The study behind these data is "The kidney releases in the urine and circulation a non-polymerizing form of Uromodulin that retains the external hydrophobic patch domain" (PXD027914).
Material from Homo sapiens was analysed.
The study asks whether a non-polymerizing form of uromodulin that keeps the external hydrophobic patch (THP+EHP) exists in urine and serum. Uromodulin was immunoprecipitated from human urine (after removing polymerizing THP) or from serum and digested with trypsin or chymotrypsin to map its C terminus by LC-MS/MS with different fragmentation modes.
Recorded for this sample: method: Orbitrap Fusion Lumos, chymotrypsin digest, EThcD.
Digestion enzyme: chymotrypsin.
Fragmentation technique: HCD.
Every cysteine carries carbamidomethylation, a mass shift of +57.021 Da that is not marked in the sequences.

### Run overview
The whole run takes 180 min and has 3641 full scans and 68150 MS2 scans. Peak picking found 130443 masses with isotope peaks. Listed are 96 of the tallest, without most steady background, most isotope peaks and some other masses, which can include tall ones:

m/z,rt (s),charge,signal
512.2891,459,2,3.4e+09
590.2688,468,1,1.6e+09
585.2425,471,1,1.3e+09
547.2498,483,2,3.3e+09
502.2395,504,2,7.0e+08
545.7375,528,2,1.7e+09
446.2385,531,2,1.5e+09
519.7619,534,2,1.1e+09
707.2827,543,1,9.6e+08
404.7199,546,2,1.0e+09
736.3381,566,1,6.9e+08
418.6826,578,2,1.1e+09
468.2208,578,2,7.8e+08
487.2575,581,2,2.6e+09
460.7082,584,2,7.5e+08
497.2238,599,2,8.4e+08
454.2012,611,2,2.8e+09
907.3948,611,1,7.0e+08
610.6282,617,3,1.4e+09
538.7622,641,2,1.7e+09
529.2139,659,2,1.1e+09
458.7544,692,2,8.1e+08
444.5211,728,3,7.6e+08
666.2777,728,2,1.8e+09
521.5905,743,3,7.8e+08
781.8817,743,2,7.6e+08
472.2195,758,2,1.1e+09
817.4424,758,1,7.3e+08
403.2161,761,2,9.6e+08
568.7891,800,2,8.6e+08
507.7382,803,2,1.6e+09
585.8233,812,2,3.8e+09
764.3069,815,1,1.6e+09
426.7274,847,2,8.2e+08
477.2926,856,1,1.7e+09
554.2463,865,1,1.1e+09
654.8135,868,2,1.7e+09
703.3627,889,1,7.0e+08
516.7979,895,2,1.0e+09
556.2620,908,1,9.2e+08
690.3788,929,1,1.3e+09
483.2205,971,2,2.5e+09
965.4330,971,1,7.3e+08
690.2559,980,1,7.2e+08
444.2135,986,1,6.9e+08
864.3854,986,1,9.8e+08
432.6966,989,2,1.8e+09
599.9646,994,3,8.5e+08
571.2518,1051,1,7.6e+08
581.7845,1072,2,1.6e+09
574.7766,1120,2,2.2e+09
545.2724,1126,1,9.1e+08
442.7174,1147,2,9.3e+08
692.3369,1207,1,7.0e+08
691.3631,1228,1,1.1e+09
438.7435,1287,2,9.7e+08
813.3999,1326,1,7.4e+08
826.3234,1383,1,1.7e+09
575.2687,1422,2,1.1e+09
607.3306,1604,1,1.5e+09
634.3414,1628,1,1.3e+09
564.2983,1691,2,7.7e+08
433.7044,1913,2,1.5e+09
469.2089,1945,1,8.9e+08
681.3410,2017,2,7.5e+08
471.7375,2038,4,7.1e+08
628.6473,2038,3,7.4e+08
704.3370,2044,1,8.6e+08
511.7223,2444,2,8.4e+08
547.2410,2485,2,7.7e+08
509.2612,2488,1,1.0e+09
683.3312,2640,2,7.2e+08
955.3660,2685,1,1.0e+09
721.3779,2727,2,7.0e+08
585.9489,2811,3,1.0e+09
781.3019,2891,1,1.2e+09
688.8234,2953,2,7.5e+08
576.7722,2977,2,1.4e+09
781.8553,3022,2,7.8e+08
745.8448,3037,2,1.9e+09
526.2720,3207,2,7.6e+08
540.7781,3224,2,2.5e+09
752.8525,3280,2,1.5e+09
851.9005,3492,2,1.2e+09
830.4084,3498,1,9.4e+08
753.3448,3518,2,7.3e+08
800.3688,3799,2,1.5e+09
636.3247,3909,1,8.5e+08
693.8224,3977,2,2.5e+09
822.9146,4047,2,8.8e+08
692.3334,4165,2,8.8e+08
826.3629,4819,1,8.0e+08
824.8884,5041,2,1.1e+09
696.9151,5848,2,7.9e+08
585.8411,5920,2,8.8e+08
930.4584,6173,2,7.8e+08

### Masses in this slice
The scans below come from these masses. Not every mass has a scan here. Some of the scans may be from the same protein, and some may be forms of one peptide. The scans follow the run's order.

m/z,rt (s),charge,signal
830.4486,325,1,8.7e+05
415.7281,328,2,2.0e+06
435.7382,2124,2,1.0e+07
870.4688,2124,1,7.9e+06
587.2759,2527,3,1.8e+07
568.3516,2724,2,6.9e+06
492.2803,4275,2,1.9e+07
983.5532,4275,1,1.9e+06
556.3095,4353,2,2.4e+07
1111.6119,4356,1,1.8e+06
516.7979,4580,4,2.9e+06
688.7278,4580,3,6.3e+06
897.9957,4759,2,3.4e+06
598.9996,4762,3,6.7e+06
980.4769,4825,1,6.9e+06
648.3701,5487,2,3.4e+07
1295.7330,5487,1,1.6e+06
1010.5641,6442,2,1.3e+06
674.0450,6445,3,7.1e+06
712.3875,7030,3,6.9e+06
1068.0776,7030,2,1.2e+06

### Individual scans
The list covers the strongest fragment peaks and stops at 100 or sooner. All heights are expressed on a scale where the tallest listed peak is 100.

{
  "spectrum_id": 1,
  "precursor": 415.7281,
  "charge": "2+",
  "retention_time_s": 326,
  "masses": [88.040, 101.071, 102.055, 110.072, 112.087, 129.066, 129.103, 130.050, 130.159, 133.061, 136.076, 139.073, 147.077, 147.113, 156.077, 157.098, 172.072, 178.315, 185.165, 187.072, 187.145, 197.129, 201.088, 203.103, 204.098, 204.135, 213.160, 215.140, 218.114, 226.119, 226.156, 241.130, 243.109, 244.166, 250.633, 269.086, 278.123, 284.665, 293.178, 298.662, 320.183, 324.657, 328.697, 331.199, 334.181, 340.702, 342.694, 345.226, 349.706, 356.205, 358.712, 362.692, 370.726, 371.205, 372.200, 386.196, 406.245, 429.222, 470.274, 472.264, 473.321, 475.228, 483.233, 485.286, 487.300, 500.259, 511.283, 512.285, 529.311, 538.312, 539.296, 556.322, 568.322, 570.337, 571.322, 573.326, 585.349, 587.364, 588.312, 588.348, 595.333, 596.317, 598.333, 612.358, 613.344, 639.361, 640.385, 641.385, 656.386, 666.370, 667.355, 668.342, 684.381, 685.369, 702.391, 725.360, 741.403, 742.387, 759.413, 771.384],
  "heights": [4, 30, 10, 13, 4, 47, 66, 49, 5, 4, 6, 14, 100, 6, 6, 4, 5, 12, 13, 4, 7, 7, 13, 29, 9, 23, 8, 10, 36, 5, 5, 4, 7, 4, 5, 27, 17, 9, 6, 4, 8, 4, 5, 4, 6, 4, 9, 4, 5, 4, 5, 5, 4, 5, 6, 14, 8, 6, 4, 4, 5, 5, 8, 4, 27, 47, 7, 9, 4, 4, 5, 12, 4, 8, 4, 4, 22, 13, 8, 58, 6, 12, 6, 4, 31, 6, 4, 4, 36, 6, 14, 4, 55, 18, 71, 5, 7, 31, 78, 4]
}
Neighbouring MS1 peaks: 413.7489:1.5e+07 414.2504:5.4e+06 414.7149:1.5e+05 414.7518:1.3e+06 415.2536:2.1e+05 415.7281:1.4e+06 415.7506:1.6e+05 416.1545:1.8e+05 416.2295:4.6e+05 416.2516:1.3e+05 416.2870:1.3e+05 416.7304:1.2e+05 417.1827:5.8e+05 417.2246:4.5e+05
Ions assigned: y1 at 147.077, y2 at 218.114, y3 at 331.199, y4 at 487.300, y5 at 588.348, y6 at 702.391, y7 at 759.413, b2 at 129.066, b3 at 243.109, b5 at 500.259, b5 2+ at 250.633, b6 at 613.344, b7 at 684.381, b7 2+ at 342.694, y1-NH3 at 130.050, y2-NH3 at 201.088, y4-NH3 at 470.274, y5-H2O at 570.337, y5-NH3 at 571.322, y6-NH3 at 685.369, y7-H2O at 741.403, y7-NH3 at 742.387, y7-H2O 2+ at 371.205, b5-NH3 at 483.233, b6-H2O at 595.333, b6-NH3 at 596.317, b6-NH3 2+ at 298.662, b7-H2O at 666.370, b7-NH3 at 667.355, b7-NH3 2+ at 334.181, a2 at 101.071, a5 at 472.264, a6 at 585.349, a7 at 656.386, int. GN at 172.072, int. NTR at 372.200, int. GNTR at 429.222, int. NTRI at 485.286, Imm-R-NH3 at 112.087
Peptide call: AGNTRIAQ [99%]
Source protein: Vasorin (VASN, Q6EMK4)

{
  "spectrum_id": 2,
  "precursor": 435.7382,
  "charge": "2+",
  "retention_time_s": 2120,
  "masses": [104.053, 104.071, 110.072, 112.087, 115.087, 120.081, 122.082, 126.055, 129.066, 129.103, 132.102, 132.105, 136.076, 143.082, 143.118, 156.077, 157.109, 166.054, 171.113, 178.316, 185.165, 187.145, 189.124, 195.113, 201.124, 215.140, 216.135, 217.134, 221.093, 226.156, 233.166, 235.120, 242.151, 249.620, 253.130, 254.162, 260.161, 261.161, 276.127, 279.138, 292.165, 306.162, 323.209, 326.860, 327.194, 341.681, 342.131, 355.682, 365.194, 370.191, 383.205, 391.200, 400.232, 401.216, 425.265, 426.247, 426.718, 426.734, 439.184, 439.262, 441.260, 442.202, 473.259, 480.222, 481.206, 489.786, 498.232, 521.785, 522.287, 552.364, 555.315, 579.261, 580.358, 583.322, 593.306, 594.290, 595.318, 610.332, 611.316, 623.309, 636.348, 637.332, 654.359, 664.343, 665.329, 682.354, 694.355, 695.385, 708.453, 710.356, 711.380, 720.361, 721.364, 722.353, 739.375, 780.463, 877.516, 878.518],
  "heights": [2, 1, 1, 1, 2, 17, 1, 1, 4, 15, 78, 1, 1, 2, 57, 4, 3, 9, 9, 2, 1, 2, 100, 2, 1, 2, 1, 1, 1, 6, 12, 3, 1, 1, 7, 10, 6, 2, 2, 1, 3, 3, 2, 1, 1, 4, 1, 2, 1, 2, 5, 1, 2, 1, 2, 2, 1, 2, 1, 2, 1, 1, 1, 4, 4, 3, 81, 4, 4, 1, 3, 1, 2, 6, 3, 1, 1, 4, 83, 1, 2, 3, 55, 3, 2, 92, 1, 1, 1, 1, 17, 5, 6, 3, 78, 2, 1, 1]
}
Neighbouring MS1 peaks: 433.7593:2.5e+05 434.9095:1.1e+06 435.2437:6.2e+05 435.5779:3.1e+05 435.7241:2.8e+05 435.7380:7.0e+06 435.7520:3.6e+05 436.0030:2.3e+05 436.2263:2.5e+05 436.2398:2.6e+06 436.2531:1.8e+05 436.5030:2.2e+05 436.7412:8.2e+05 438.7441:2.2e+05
Ions assigned: y1 at 132.102, y2 at 189.124, y3 at 260.161, b2 at 254.162, b3 at 383.205, b4 at 498.232, b4 2+ at 249.620, b5 at 611.316, b5 2+ at 306.162, b6 at 682.354, b6 2+ at 341.681, b7 at 739.375, b7 2+ at 370.191, y2-H2O at 171.113, y3-H2O at 242.151, b3-H2O at 365.194, b4-H2O at 480.222, b4-NH3 at 481.206, b5-H2O at 593.306, b5-NH3 at 594.290, b6-H2O at 664.343, b6-NH3 at 665.329, b7-H2O at 721.364, b7-NH3 at 722.353, a5 at 583.322, a6 at 654.359, a7 at 711.380, prec-H2O 2+ at 426.734, int. AG at 129.066, int. PED at 342.131, Imm-R-NH3 at 112.087
Peptide call: RPEDLAGL [98%]
Source protein: Vasorin (VASN, Q6EMK4)

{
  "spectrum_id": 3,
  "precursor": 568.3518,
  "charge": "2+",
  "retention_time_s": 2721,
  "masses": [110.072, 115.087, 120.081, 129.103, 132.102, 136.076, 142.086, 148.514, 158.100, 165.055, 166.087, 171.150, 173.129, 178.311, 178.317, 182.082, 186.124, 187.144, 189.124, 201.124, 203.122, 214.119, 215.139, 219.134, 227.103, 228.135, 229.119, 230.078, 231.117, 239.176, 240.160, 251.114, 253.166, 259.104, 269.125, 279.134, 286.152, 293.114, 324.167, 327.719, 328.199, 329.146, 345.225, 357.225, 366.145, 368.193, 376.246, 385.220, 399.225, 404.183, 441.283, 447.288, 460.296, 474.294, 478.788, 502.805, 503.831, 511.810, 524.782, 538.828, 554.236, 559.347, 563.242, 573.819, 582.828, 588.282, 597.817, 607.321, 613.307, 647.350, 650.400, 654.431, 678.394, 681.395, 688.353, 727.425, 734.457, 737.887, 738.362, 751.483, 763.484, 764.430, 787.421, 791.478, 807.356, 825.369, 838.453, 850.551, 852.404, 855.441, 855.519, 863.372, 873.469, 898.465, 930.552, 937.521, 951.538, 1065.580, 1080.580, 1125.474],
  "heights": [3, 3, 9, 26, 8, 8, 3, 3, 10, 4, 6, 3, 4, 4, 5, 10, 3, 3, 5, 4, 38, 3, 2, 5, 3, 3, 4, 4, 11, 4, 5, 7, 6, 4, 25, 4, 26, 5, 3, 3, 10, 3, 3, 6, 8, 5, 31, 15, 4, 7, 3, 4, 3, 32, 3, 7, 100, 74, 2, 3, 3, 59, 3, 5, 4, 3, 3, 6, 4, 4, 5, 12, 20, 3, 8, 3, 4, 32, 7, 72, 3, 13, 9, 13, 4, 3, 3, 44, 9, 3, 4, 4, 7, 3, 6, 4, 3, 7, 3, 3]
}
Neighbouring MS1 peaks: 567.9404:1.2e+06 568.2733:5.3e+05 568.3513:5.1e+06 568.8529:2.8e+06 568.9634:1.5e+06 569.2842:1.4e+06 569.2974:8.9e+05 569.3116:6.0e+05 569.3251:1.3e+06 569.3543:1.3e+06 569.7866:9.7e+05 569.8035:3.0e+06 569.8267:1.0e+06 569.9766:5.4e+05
Ions assigned: y1 at 132.102, y2 at 189.124, y3 at 345.225, y6 at 654.431, y6 2+ at 327.719, y7 at 751.483, y7 2+ at 376.246, y8 at 850.551, y9 2+ at 503.831, b2 at 286.152, b3 at 385.220, b6 at 678.394, b7 at 791.478, b8 2+ at 474.294, b9 2+ at 502.805, y3-NH3 at 328.199, y4-NH3 at 441.283, y7-NH3 at 734.457, b2-NH3 at 269.125, b3-NH3 at 368.193, b8-NH3 at 930.552, a3 at 357.225, a6 at 650.400, a7 at 763.484, prec-H2O 2+ at 559.347
Peptide call: ERVPPVIRGL [99%]
Source protein: Vasorin (VASN, Q6EMK4)

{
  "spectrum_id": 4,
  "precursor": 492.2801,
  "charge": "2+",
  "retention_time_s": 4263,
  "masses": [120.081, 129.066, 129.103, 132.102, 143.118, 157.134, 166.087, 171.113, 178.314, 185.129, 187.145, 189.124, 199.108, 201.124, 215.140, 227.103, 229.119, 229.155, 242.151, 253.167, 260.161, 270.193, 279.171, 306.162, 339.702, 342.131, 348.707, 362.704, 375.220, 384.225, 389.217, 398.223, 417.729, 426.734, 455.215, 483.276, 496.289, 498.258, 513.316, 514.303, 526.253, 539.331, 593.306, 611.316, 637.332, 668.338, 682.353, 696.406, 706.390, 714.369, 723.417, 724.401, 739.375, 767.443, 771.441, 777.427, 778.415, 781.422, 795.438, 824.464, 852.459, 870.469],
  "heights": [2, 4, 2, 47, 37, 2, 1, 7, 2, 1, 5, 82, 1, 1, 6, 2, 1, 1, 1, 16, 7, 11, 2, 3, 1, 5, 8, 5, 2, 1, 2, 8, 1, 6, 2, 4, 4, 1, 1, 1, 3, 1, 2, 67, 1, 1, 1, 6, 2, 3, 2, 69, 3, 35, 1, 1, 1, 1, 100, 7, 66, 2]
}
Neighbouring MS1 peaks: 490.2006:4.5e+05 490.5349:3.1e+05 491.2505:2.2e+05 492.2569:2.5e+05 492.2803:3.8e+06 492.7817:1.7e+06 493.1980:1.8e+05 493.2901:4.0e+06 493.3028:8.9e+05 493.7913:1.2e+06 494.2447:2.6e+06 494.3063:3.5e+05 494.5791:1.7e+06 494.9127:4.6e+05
Against scan 2, the neutral mass is about 113.08 Da heavier. Shared peaks include scan 2's y1, y2 and y3. Shifted by that mass, divided by the ion's charge: scan 2's b3 to 496.289 (b4 here), b4 to 611.316 (b5 here), b4 2+ to 306.162 (b5 2+ here), b5 to 724.401 (b6 here), b5 2+ to 362.704 (b6 2+ here).
Ions assigned: y1 at 132.102, y2 at 189.124, y3 at 260.161, y7 at 714.369, y8 at 870.469, b2 at 270.193, b4 at 496.289, b5 at 611.316, b5 2+ at 306.162, b6 at 724.401, b6 2+ at 362.704, b7 at 795.438, b7 2+ at 398.223, b8 at 852.459, b8 2+ at 426.734, y2-H2O at 171.113, y3-H2O at 242.151, b2-NH3 at 253.167, b5-H2O at 593.306, b6-H2O at 706.390, b7-H2O at 777.427, b7-NH3 at 778.415, b7-H2O 2+ at 389.217, b8-H2O 2+ at 417.729, a6 at 696.406, a7 at 767.443, a8 at 824.464, prec-H2O 2+ at 483.276, int. AG at 129.066, int. LA-CO at 157.134, int. LA at 185.129, int. PE-CO at 199.108, int. DL-CO at 201.124, int. PE at 227.103, int. DL at 229.119, int. PED at 342.131, int. PEDL at 455.215, int. PEDLA at 526.253
Peptide call: LRPEDLAGL [99%]
Source protein: Vasorin (VASN, Q6EMK4)

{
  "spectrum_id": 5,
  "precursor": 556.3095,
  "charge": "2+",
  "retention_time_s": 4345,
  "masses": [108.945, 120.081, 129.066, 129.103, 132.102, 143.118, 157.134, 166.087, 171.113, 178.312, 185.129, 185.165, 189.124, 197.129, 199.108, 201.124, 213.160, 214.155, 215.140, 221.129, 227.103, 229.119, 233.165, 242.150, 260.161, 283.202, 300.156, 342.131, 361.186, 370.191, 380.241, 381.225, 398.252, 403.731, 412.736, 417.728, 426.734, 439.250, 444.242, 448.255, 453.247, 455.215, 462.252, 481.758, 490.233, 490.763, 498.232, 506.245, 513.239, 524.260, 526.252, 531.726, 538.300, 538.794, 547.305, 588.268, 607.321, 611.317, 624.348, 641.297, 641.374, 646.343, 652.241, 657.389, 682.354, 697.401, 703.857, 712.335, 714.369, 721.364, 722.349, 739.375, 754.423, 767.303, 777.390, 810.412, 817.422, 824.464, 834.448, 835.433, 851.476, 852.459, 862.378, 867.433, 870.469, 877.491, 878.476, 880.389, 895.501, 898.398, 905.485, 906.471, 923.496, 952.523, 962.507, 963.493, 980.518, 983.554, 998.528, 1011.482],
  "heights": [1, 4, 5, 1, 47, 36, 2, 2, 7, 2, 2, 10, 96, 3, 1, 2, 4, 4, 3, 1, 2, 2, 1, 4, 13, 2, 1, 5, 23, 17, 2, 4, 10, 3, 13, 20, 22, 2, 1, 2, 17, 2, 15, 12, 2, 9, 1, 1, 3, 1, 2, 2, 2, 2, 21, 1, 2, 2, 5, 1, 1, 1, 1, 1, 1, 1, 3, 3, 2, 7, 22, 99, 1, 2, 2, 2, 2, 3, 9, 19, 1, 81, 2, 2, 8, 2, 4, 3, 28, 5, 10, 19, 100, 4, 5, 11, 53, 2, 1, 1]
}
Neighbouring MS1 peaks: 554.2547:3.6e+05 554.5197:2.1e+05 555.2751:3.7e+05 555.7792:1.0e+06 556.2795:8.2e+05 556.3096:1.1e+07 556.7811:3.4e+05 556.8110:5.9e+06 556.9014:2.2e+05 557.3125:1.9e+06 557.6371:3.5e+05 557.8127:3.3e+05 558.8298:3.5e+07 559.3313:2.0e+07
Compared with scan 4, this peptide measures about 128.06 Da heavier. Recurring here: that scan's y1, y2, y3, y7 and y8. Moved by the same mass, divided by the ion's charge: scan 4's b2 to 398.252 (b3 here), b4 to 624.348 (b5 here), b5 to 739.375 (b6 here), b5 2+ to 370.191 (b6 2+ here), b6 to 852.459 (b7 here).
Ions assigned: y1 at 132.102, y2 at 189.124, y3 at 260.161, y7 at 714.369, y8 at 870.469, y9 at 983.554, b2 at 242.150, b3 at 398.252, b5 at 624.348, b6 at 739.375, b6 2+ at 370.191, b7 at 852.459, b7 2+ at 426.734, b8 at 923.496, b8 2+ at 462.252, b9 at 980.518, b9 2+ at 490.763, y2-H2O at 171.113, b3-H2O at 380.241, b3-NH3 at 381.225, b5-NH3 at 607.321, b6-H2O at 721.364, b6-NH3 at 722.349, b6-H2O 2+ at 361.186, b7-H2O at 834.448, b7-NH3 at 835.433, b7-H2O 2+ at 417.728, b8-H2O at 905.485, b8-NH3 at 906.471, b8-H2O 2+ at 453.247, b9-H2O at 962.507, b9-NH3 at 963.493, b9-H2O 2+ at 481.758, a2 at 214.155, a7 at 824.464, a8 at 895.501, a9 at 952.523, prec-H2O 2+ at 547.305, int. AG at 129.066, int. LA-CO at 157.134, int. LA at 185.129, int. PE-CO at 199.108, int. DL-CO at 201.124, int. PE at 227.103, int. DL at 229.119, int. DLA at 300.156, int. PED at 342.131, int. PEDL at 455.215, int. RPED at 498.232, int. PEDLA at 526.252
Peptide call: QLRPEDLAGL [99%]
Source protein: Vasorin (VASN, Q6EMK4)

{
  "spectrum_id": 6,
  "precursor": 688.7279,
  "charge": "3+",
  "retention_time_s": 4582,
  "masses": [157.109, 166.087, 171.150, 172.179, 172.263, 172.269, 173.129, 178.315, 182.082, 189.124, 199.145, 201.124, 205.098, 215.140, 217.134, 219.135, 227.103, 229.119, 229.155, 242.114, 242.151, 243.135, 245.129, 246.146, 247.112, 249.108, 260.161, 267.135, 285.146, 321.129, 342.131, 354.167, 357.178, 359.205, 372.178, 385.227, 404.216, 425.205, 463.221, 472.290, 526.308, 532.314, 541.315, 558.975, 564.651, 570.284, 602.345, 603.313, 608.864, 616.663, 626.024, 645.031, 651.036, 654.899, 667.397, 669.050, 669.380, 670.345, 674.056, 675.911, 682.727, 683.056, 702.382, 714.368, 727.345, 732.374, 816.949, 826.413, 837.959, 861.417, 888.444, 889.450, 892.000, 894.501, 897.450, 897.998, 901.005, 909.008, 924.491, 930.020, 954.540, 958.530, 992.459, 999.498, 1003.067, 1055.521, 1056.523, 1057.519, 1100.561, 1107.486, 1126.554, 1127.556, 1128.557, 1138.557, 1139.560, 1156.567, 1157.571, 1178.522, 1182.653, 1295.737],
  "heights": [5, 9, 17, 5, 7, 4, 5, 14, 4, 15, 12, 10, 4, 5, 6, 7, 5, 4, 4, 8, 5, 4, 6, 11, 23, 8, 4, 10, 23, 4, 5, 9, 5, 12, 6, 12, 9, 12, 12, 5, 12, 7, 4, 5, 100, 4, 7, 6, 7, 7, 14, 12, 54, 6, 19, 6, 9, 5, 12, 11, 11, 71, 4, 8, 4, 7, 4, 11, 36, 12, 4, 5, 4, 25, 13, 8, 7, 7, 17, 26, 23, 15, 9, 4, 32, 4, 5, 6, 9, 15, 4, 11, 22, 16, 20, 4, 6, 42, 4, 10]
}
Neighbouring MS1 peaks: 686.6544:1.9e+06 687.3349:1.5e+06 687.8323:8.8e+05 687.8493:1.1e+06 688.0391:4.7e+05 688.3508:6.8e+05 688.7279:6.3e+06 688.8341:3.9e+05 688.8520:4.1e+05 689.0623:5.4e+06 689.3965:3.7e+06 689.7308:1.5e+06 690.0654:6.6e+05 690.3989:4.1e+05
Compared with scan 5, this peptide measures about 952.56 Da heavier. The peaks in common include scan 5's y2, y3 and y7.
Ions assigned: y2 at 189.124, y3 at 260.161, y7 at 714.368, y11 at 1182.653, y12 at 1295.737, y17 2+ at 897.998, y18 2+ at 954.540, b7 2+ at 385.227, b10 2+ at 541.315, b12 2+ at 675.911, y3-H2O at 242.151, b10-H2O 2+ at 532.314, b12-NH3 2+ at 667.397, b15-NH3 2+ at 837.959, b16-NH3 2+ at 894.501, b17-NH3 2+ at 930.020, b18-NH3 2+ at 958.530, prec-H2O 3+ at 682.727, prec-NH3 3+ at 683.056, int. PED at 342.131, int. DLAG at 357.178
Peptide call: RLAGNTRIAQLRPEDLAGL [90%]
Source protein: Vasorin (VASN, Q6EMK4)

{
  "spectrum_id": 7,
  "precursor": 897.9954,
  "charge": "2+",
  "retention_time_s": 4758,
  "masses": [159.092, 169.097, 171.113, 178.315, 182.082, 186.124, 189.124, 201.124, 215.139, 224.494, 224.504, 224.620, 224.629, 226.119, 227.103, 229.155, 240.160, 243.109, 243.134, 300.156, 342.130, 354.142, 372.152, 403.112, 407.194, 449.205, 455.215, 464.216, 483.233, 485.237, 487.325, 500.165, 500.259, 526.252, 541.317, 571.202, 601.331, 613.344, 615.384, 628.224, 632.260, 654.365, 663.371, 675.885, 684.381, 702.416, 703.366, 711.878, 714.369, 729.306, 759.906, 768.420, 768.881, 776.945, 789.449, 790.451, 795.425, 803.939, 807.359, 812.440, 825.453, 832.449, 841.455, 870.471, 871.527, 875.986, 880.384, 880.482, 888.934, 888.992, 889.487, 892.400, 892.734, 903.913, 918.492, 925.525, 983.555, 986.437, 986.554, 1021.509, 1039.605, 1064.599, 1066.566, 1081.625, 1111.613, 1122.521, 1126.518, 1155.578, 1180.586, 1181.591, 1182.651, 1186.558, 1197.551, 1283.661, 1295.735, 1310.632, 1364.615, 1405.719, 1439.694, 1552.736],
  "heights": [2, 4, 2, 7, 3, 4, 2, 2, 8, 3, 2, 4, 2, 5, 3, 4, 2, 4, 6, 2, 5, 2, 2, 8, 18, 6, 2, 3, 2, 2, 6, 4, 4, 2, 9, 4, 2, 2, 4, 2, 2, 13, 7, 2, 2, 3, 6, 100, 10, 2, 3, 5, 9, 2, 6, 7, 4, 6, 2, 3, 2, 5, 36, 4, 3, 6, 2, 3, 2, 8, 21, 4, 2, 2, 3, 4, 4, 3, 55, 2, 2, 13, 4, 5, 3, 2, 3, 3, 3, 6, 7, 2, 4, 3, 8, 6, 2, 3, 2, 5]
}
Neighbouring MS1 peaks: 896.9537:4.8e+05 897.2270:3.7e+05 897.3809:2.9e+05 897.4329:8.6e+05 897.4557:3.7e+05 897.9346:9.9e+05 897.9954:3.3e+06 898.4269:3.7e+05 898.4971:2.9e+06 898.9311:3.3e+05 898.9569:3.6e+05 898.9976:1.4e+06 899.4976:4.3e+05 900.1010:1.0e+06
Relative to scan 6, the neutral mass is about 269.19 Da lighter. Shared peaks include that scan's y2, y7, y11 and y12. Moved by the same mass, divided by the ion's charge: that scan's b12 2+ to 541.317 (b10 2+ here).
Ions assigned: y2 at 189.124, y7 at 714.369, y8 at 870.471, y9 at 983.555, y10 at 1111.613, y11 at 1182.651, y12 at 1295.735, y14 2+ at 776.945, b3 at 243.109, b5 at 500.259, b6 at 613.344, b7 at 684.381, b8 at 812.440, b9 at 925.525, b10 at 1081.625, b10 2+ at 541.317, b12 2+ at 654.365, b13 2+ at 711.878, b14 2+ at 768.420, b15 2+ at 803.939, b16 2+ at 832.449, y2-H2O at 171.113, y15-NH3 2+ at 825.453, b5-NH3 at 483.233, b10-NH3 at 1064.599, b13-NH3 at 1405.719, b13-NH3 2+ at 703.366, b14-NH3 2+ at 759.906, prec-H2O 2+ at 888.992, prec-NH3 2+ at 889.487, int. PE at 227.103, int. DLA at 300.156, int. PED at 342.130, int. PEDL at 455.215, int. PEDLA at 526.252
Peptide call: AGNTRIAQLRPEDLAGL [99%]
Source protein: Vasorin (VASN, Q6EMK4)

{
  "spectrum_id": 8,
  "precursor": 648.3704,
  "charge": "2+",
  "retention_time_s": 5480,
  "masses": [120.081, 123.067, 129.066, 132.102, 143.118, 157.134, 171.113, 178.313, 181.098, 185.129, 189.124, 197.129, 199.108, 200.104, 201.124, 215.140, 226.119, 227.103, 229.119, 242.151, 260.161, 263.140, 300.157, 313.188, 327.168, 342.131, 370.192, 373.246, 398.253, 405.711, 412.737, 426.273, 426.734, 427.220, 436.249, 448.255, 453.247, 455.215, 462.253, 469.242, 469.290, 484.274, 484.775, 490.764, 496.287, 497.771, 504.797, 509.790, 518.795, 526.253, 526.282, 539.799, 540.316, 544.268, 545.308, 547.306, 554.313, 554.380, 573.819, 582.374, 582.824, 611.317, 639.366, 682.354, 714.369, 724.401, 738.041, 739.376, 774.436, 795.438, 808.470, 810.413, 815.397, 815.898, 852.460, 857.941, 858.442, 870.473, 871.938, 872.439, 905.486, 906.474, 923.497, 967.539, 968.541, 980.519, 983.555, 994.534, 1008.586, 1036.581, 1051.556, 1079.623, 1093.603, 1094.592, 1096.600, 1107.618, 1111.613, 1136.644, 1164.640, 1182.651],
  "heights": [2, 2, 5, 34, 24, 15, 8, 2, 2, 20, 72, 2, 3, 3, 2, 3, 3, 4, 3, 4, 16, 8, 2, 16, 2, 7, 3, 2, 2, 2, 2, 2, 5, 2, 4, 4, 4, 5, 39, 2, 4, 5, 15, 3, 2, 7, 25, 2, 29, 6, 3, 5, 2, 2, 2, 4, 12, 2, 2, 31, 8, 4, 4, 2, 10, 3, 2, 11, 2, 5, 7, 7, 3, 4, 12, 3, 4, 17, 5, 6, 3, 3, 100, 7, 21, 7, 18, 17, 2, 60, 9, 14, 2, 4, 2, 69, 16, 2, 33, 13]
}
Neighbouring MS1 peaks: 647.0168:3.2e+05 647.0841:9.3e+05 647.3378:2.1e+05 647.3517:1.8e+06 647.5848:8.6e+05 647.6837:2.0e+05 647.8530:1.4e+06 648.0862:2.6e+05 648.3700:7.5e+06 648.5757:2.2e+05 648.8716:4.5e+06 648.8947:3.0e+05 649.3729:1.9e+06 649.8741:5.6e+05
Compared with scan 5, this peptide measures about 184.12 Da heavier. Shared peaks include that scan's y1, y2, y3, y7, y8 and y9. Shifted by that mass, divided by the ion's charge: that scan's b2 to 426.273 (b4 here), b3 to 582.374 (b5 here), b5 to 808.470 (b7 here), b6 to 923.497 (b8 here), b6 2+ to 462.253 (b8 2+ here).
Ions assigned: y1 at 132.102, y2 at 189.124, y3 at 260.161, y4 at 373.246, y7 at 714.369, y8 at 870.473, y9 at 983.555, y10 at 1111.613, y11 at 1182.651, b2 at 185.129, b3 at 313.188, b4 at 426.273, b5 at 582.374, b7 at 808.470, b8 at 923.497, b8 2+ at 462.253, b9 at 1036.581, b9 2+ at 518.795, b10 at 1107.618, b10 2+ at 554.313, b11 at 1164.640, b11 2+ at 582.824, y2-H2O at 171.113, y3-H2O at 242.151, y8-H2O at 852.460, y8-H2O 2+ at 426.734, y10-H2O at 1093.603, y10-NH3 at 1094.592, y10-H2O 2+ at 547.306, b8-H2O at 905.486, b8-NH3 at 906.474, b8-H2O 2+ at 453.247, b9-H2O 2+ at 509.790, b10-H2O 2+ at 545.308, b11-H2O 2+ at 573.819, a2 at 157.134, a5 at 554.380, a9 at 1008.586, a10 at 1079.623, a11 at 1136.644, prec-H2O 2+ at 639.366, int. AG at 129.066, int. PE-CO at 199.108, int. AQ at 200.104, int. DL-CO at 201.124, int. PE at 227.103, int. DL at 229.119, int. DLA at 300.157, int. PED at 342.131, int. QLR at 398.253, int. PEDL at 455.215, int. AQLR at 469.290, int. LRPE at 496.287, int. PEDLA at 526.253
Peptide call: IAQLRPEDLAGL [99%]
Source protein: Vasorin (VASN, Q6EMK4)

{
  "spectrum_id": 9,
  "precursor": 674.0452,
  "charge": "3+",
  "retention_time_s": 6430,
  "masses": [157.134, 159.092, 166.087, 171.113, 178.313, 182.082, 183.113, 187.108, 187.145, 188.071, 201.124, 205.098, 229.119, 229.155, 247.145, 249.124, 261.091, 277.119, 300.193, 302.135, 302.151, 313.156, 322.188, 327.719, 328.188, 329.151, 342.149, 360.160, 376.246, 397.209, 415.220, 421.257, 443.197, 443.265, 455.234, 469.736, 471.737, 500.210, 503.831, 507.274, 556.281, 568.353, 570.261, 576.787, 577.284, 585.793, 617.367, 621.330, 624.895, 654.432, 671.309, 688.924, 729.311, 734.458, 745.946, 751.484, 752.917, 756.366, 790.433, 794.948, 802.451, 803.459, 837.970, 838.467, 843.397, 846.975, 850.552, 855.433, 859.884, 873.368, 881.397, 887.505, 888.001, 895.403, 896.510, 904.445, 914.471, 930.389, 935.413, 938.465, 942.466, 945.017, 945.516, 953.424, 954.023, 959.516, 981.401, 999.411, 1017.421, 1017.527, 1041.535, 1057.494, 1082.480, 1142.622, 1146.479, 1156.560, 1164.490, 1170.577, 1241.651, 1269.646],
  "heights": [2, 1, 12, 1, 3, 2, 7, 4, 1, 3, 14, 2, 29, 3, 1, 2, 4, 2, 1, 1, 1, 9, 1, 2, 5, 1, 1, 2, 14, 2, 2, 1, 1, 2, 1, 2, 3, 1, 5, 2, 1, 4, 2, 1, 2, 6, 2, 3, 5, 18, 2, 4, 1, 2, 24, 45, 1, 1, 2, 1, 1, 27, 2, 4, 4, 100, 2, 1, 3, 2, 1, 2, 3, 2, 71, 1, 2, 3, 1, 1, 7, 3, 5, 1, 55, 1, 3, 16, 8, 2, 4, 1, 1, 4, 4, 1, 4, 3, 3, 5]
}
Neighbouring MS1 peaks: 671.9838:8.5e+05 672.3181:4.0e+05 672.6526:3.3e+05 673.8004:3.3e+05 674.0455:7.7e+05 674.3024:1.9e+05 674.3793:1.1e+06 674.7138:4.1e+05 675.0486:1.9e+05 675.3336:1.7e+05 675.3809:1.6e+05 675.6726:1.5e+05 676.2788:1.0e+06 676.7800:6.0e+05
Compared with scan 3, this peptide measures about 884.42 Da heavier. Shared peaks include that scan's y6, y6 2+, y7, y7 2+, y8 and y9 2+. Shifted by that mass, divided by the ion's charge: that scan's b2 to 1170.577 (b10 here), b3 to 1269.646 (b11 here), b9 2+ to 945.017 (b17 2+ here).
Ions assigned: y6 at 654.432, y6 2+ at 327.719, y7 at 751.484, y7 2+ at 376.246, y8 at 850.552, y9 2+ at 503.831, y10 2+ at 568.353, y11 2+ at 624.895, y12 2+ at 688.924, y13 2+ at 745.946, y14 2+ at 803.459, y15 2+ at 846.975, y16 2+ at 896.510, y17 2+ at 954.023, b2 at 229.119, b3 at 328.188, b4 at 415.220, b10 at 1170.577, b10 2+ at 585.793, b11 at 1269.646, b17 2+ at 945.017, y2-H2O at 171.113, y7-NH3 at 734.458, y14-NH3 2+ at 794.948, y15-H2O 2+ at 837.970, y16-H2O 2+ at 887.505, y16-NH3 2+ at 888.001, y17-NH3 2+ at 945.516, b4-H2O at 397.209, b10-H2O 2+ at 576.787, b10-NH3 2+ at 577.284, a2 at 201.124, a3 at 300.193, a11 at 1241.651, int. VS at 187.108, int. DVS at 302.135, y15-H2O 2+ 13C at 838.467
Peptide call: LDVSDNQLERVPPVIRGL [99%]
Source protein: Vasorin (VASN, Q6EMK4)

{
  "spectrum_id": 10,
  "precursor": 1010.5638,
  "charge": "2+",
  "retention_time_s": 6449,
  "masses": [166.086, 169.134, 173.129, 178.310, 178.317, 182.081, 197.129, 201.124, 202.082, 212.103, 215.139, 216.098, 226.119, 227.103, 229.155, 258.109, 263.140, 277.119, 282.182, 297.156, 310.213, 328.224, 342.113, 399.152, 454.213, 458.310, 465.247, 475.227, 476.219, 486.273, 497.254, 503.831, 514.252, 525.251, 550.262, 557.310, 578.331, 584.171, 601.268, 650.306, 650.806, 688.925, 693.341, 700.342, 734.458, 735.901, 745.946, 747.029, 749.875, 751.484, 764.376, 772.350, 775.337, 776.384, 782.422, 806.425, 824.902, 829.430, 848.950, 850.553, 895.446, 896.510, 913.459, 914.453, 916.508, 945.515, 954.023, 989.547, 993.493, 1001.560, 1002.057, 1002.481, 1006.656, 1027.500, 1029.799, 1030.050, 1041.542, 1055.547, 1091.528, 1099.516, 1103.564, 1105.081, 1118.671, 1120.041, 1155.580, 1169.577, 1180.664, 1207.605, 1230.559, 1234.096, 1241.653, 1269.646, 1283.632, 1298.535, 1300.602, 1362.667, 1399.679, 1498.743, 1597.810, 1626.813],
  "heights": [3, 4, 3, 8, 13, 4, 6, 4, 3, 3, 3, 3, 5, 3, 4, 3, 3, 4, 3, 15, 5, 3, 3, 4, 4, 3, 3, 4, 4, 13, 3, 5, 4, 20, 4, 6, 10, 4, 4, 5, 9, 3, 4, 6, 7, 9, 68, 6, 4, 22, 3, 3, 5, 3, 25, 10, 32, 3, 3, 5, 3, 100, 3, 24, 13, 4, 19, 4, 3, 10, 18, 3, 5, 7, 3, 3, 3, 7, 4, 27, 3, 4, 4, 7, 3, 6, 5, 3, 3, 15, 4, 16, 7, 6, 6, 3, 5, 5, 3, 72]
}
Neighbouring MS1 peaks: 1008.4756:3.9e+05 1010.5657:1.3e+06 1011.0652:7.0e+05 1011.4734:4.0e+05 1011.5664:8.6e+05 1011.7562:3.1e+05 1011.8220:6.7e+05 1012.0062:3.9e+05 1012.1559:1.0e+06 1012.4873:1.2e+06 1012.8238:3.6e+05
Same neutral mass as scan 9, at another charge and at about the same time. The peaks in common include scan 9's b11, y7, y8, y9 2+, y12 2+, y13 2+, y16 2+ and y17 2+.
Ions assigned: y4 at 458.310, y7 at 751.484, y8 at 850.553, y9 at 1006.656, y9 2+ at 503.831, y12 2+ at 688.925, y13 2+ at 745.946, y16 2+ at 896.510, y17 2+ at 954.023, b7 at 772.350, b11 at 1269.646, b16 2+ at 916.508, y7-NH3 at 734.458, y10-NH3 at 1118.671, y17-NH3 2+ at 945.515, a2 at 201.124, a11 at 1241.653, prec-H2O 2+ at 1001.560, prec-NH3 2+ at 1002.057, int. PVI at 310.213
Peptide call: LDVSDNQLERVPPVIRGL [99%]
Source protein: Vasorin (VASN, Q6EMK4)

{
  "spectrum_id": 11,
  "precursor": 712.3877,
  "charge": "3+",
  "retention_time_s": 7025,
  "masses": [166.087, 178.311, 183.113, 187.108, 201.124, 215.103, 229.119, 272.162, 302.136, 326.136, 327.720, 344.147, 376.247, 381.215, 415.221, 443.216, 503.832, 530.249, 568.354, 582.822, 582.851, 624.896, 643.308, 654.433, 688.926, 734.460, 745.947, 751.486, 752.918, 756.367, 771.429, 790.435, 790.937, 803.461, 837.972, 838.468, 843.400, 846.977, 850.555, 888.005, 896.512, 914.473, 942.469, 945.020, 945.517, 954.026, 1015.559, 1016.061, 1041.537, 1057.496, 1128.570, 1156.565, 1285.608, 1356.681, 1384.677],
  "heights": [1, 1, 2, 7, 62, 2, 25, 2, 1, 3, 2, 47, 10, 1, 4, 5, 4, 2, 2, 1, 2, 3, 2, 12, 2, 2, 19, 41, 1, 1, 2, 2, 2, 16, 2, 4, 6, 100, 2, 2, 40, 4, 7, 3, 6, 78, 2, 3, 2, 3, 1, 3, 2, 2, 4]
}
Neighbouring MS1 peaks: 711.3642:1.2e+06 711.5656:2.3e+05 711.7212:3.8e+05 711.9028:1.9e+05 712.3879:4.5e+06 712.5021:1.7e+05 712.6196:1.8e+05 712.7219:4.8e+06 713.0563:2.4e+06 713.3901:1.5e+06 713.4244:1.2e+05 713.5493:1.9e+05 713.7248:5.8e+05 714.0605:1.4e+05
Compared with scan 9, this peptide measures about 115.03 Da heavier. The peaks in common include scan 9's y10 2+, y11 2+, y12 2+, y13 2+, y14 2+, y15 2+, y16 2+ and y17 2+. Moved by the same mass, divided by the ion's charge: scan 9's b2 to 344.147 (b3 here), b3 to 443.216 (b4 here), b4 to 530.249 (b5 here), b10 to 1285.608 (b11 here), b10 2+ to 643.308 (b11 2+ here).
Ions assigned: y6 at 654.433, y6 2+ at 327.720, y7 at 751.486, y7 2+ at 376.247, y8 at 850.555, y9 2+ at 503.832, y10 2+ at 568.354, y11 2+ at 624.896, y12 2+ at 688.926, y13 2+ at 745.947, y14 2+ at 803.461, y15 2+ at 846.977, y16 2+ at 896.512, y17 2+ at 954.026, b2 at 229.119, b3 at 344.147, b4 at 443.216, b5 at 530.249, b11 at 1285.608, b11 2+ at 643.308, b12 at 1384.677, y7-NH3 at 734.460, y15-H2O 2+ at 837.972, y15-NH3 2+ at 838.468, y16-NH3 2+ at 888.005, y17-H2O 2+ at 945.020, y17-NH3 2+ at 945.517, b3-H2O at 326.136, a2 at 201.124, a4 at 415.221, a12 at 1356.681, int. VS at 187.108, int. DV at 215.103, int. DVS at 302.136
Peptide call: DLDVSDNQLERVPPVIRGL [99%]
Source protein: Vasorin (VASN, Q6EMK4)

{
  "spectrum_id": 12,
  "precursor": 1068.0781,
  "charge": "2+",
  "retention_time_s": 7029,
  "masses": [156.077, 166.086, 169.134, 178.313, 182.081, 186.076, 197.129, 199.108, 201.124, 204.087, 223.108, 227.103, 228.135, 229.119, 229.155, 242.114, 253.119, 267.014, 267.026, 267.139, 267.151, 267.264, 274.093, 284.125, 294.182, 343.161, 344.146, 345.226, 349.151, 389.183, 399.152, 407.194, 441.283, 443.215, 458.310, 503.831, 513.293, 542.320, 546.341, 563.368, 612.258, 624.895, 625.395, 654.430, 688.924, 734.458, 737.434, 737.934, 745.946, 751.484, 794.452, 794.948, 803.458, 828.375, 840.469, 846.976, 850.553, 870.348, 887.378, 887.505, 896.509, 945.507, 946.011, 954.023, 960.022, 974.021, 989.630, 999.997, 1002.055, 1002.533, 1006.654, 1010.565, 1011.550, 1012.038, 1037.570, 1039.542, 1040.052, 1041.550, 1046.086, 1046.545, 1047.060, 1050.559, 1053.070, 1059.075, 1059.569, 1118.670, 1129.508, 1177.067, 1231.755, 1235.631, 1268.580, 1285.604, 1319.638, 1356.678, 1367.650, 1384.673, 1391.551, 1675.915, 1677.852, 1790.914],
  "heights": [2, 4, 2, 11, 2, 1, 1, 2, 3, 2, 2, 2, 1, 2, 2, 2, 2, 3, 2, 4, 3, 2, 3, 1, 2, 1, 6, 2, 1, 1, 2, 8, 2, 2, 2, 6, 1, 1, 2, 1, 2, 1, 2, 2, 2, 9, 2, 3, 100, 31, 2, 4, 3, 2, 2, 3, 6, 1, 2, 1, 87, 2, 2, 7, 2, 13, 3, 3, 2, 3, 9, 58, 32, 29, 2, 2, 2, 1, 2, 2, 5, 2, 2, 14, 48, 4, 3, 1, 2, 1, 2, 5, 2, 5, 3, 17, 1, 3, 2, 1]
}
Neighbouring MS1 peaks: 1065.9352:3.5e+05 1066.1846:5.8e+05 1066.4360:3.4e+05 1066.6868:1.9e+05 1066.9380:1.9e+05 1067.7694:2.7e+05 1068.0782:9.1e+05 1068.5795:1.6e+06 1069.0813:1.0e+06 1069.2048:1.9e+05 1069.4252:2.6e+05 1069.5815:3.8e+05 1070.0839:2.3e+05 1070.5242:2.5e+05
The same neutral mass as scan 11, in a different charge state and at about the same time. The peaks in common include that scan's y9 2+, y11 2+, y12 2+, y13 2+, y14 2+, y15 2+, y16 2+ and y17 2+.
Ions assigned: y3 at 345.226, y4 at 458.310, y6 at 654.430, y7 at 751.484, y8 at 850.553, y9 at 1006.654, y9 2+ at 503.831, y11 2+ at 624.895, y12 2+ at 688.924, y13 2+ at 745.946, y14 2+ at 803.458, y15 2+ at 846.976, y16 2+ at 896.509, y17 2+ at 954.023, y18 2+ at 1010.565, b2 at 229.119, b3 at 344.146, b4 at 443.215, b8 at 887.378, b10 at 1129.508, b11 at 1285.604, b12 at 1384.673, b15 at 1677.852, b17 2+ at 974.021, b18 2+ at 1002.533, y4-NH3 at 441.283, y7-NH3 at 734.458, y9-NH3 at 989.630, y10-NH3 at 1118.670, y11-NH3 at 1231.755, y13-NH3 2+ at 737.434, y14-H2O 2+ at 794.452, y14-NH3 2+ at 794.948, y15-NH3 at 1675.915, y16-H2O 2+ at 887.505, y17-NH3 2+ at 945.507, y18-NH3 2+ at 1002.055, b8-NH3 at 870.348, b11-NH3 at 1268.580, b12-NH3 at 1367.650, a2 at 201.124, a12 at 1356.678, prec-H2O 2+ at 1059.075, prec-NH3 2+ at 1059.569, int. VP-CO at 169.134, int. VP at 197.129, int. VPP at 294.182, int. PPVIR at 563.368, y11 2+ 13C at 625.395, y13-NH3 2+ 13C at 737.934, y17-NH3 2+ 13C at 946.011
Peptide call: DLDVSDNQLERVPPVIRGL [99%]
Source protein: Vasorin (VASN, Q6EMK4)

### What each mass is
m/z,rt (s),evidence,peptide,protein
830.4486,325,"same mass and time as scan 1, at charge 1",AGNTRIAQ,VASN
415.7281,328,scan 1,AGNTRIAQ,VASN
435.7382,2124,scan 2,RPEDLAGL,VASN
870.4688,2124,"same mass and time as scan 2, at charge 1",RPEDLAGL,VASN
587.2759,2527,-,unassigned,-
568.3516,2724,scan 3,ERVPPVIRGL,VASN
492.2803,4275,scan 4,LRPEDLAGL,VASN
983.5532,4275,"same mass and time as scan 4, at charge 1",LRPEDLAGL,VASN
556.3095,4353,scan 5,QLRPEDLAGL,VASN
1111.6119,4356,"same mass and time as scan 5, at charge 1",QLRPEDLAGL,VASN
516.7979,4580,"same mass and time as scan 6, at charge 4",RLAGNTRIAQLRPEDLAGL,VASN
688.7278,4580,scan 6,RLAGNTRIAQLRPEDLAGL,VASN
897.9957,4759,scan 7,AGNTRIAQLRPEDLAGL,VASN
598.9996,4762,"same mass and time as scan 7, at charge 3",AGNTRIAQLRPEDLAGL,VASN
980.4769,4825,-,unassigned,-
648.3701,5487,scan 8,IAQLRPEDLAGL,VASN
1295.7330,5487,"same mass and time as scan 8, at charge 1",IAQLRPEDLAGL,VASN
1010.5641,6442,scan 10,LDVSDNQLERVPPVIRGL,VASN
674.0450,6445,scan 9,LDVSDNQLERVPPVIRGL,VASN
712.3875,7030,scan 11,DLDVSDNQLERVPPVIRGL,VASN
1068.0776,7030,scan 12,DLDVSDNQLERVPPVIRGL,VASN

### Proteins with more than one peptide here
- Scans 1, 2, 3, 4, 5, 6, 7, 8, 9, 10, 11 and 12: 10 peptides of Vasorin (VASN, Q6EMK4). These scans cover residues 220-238 and 245-263 of its 673 residues.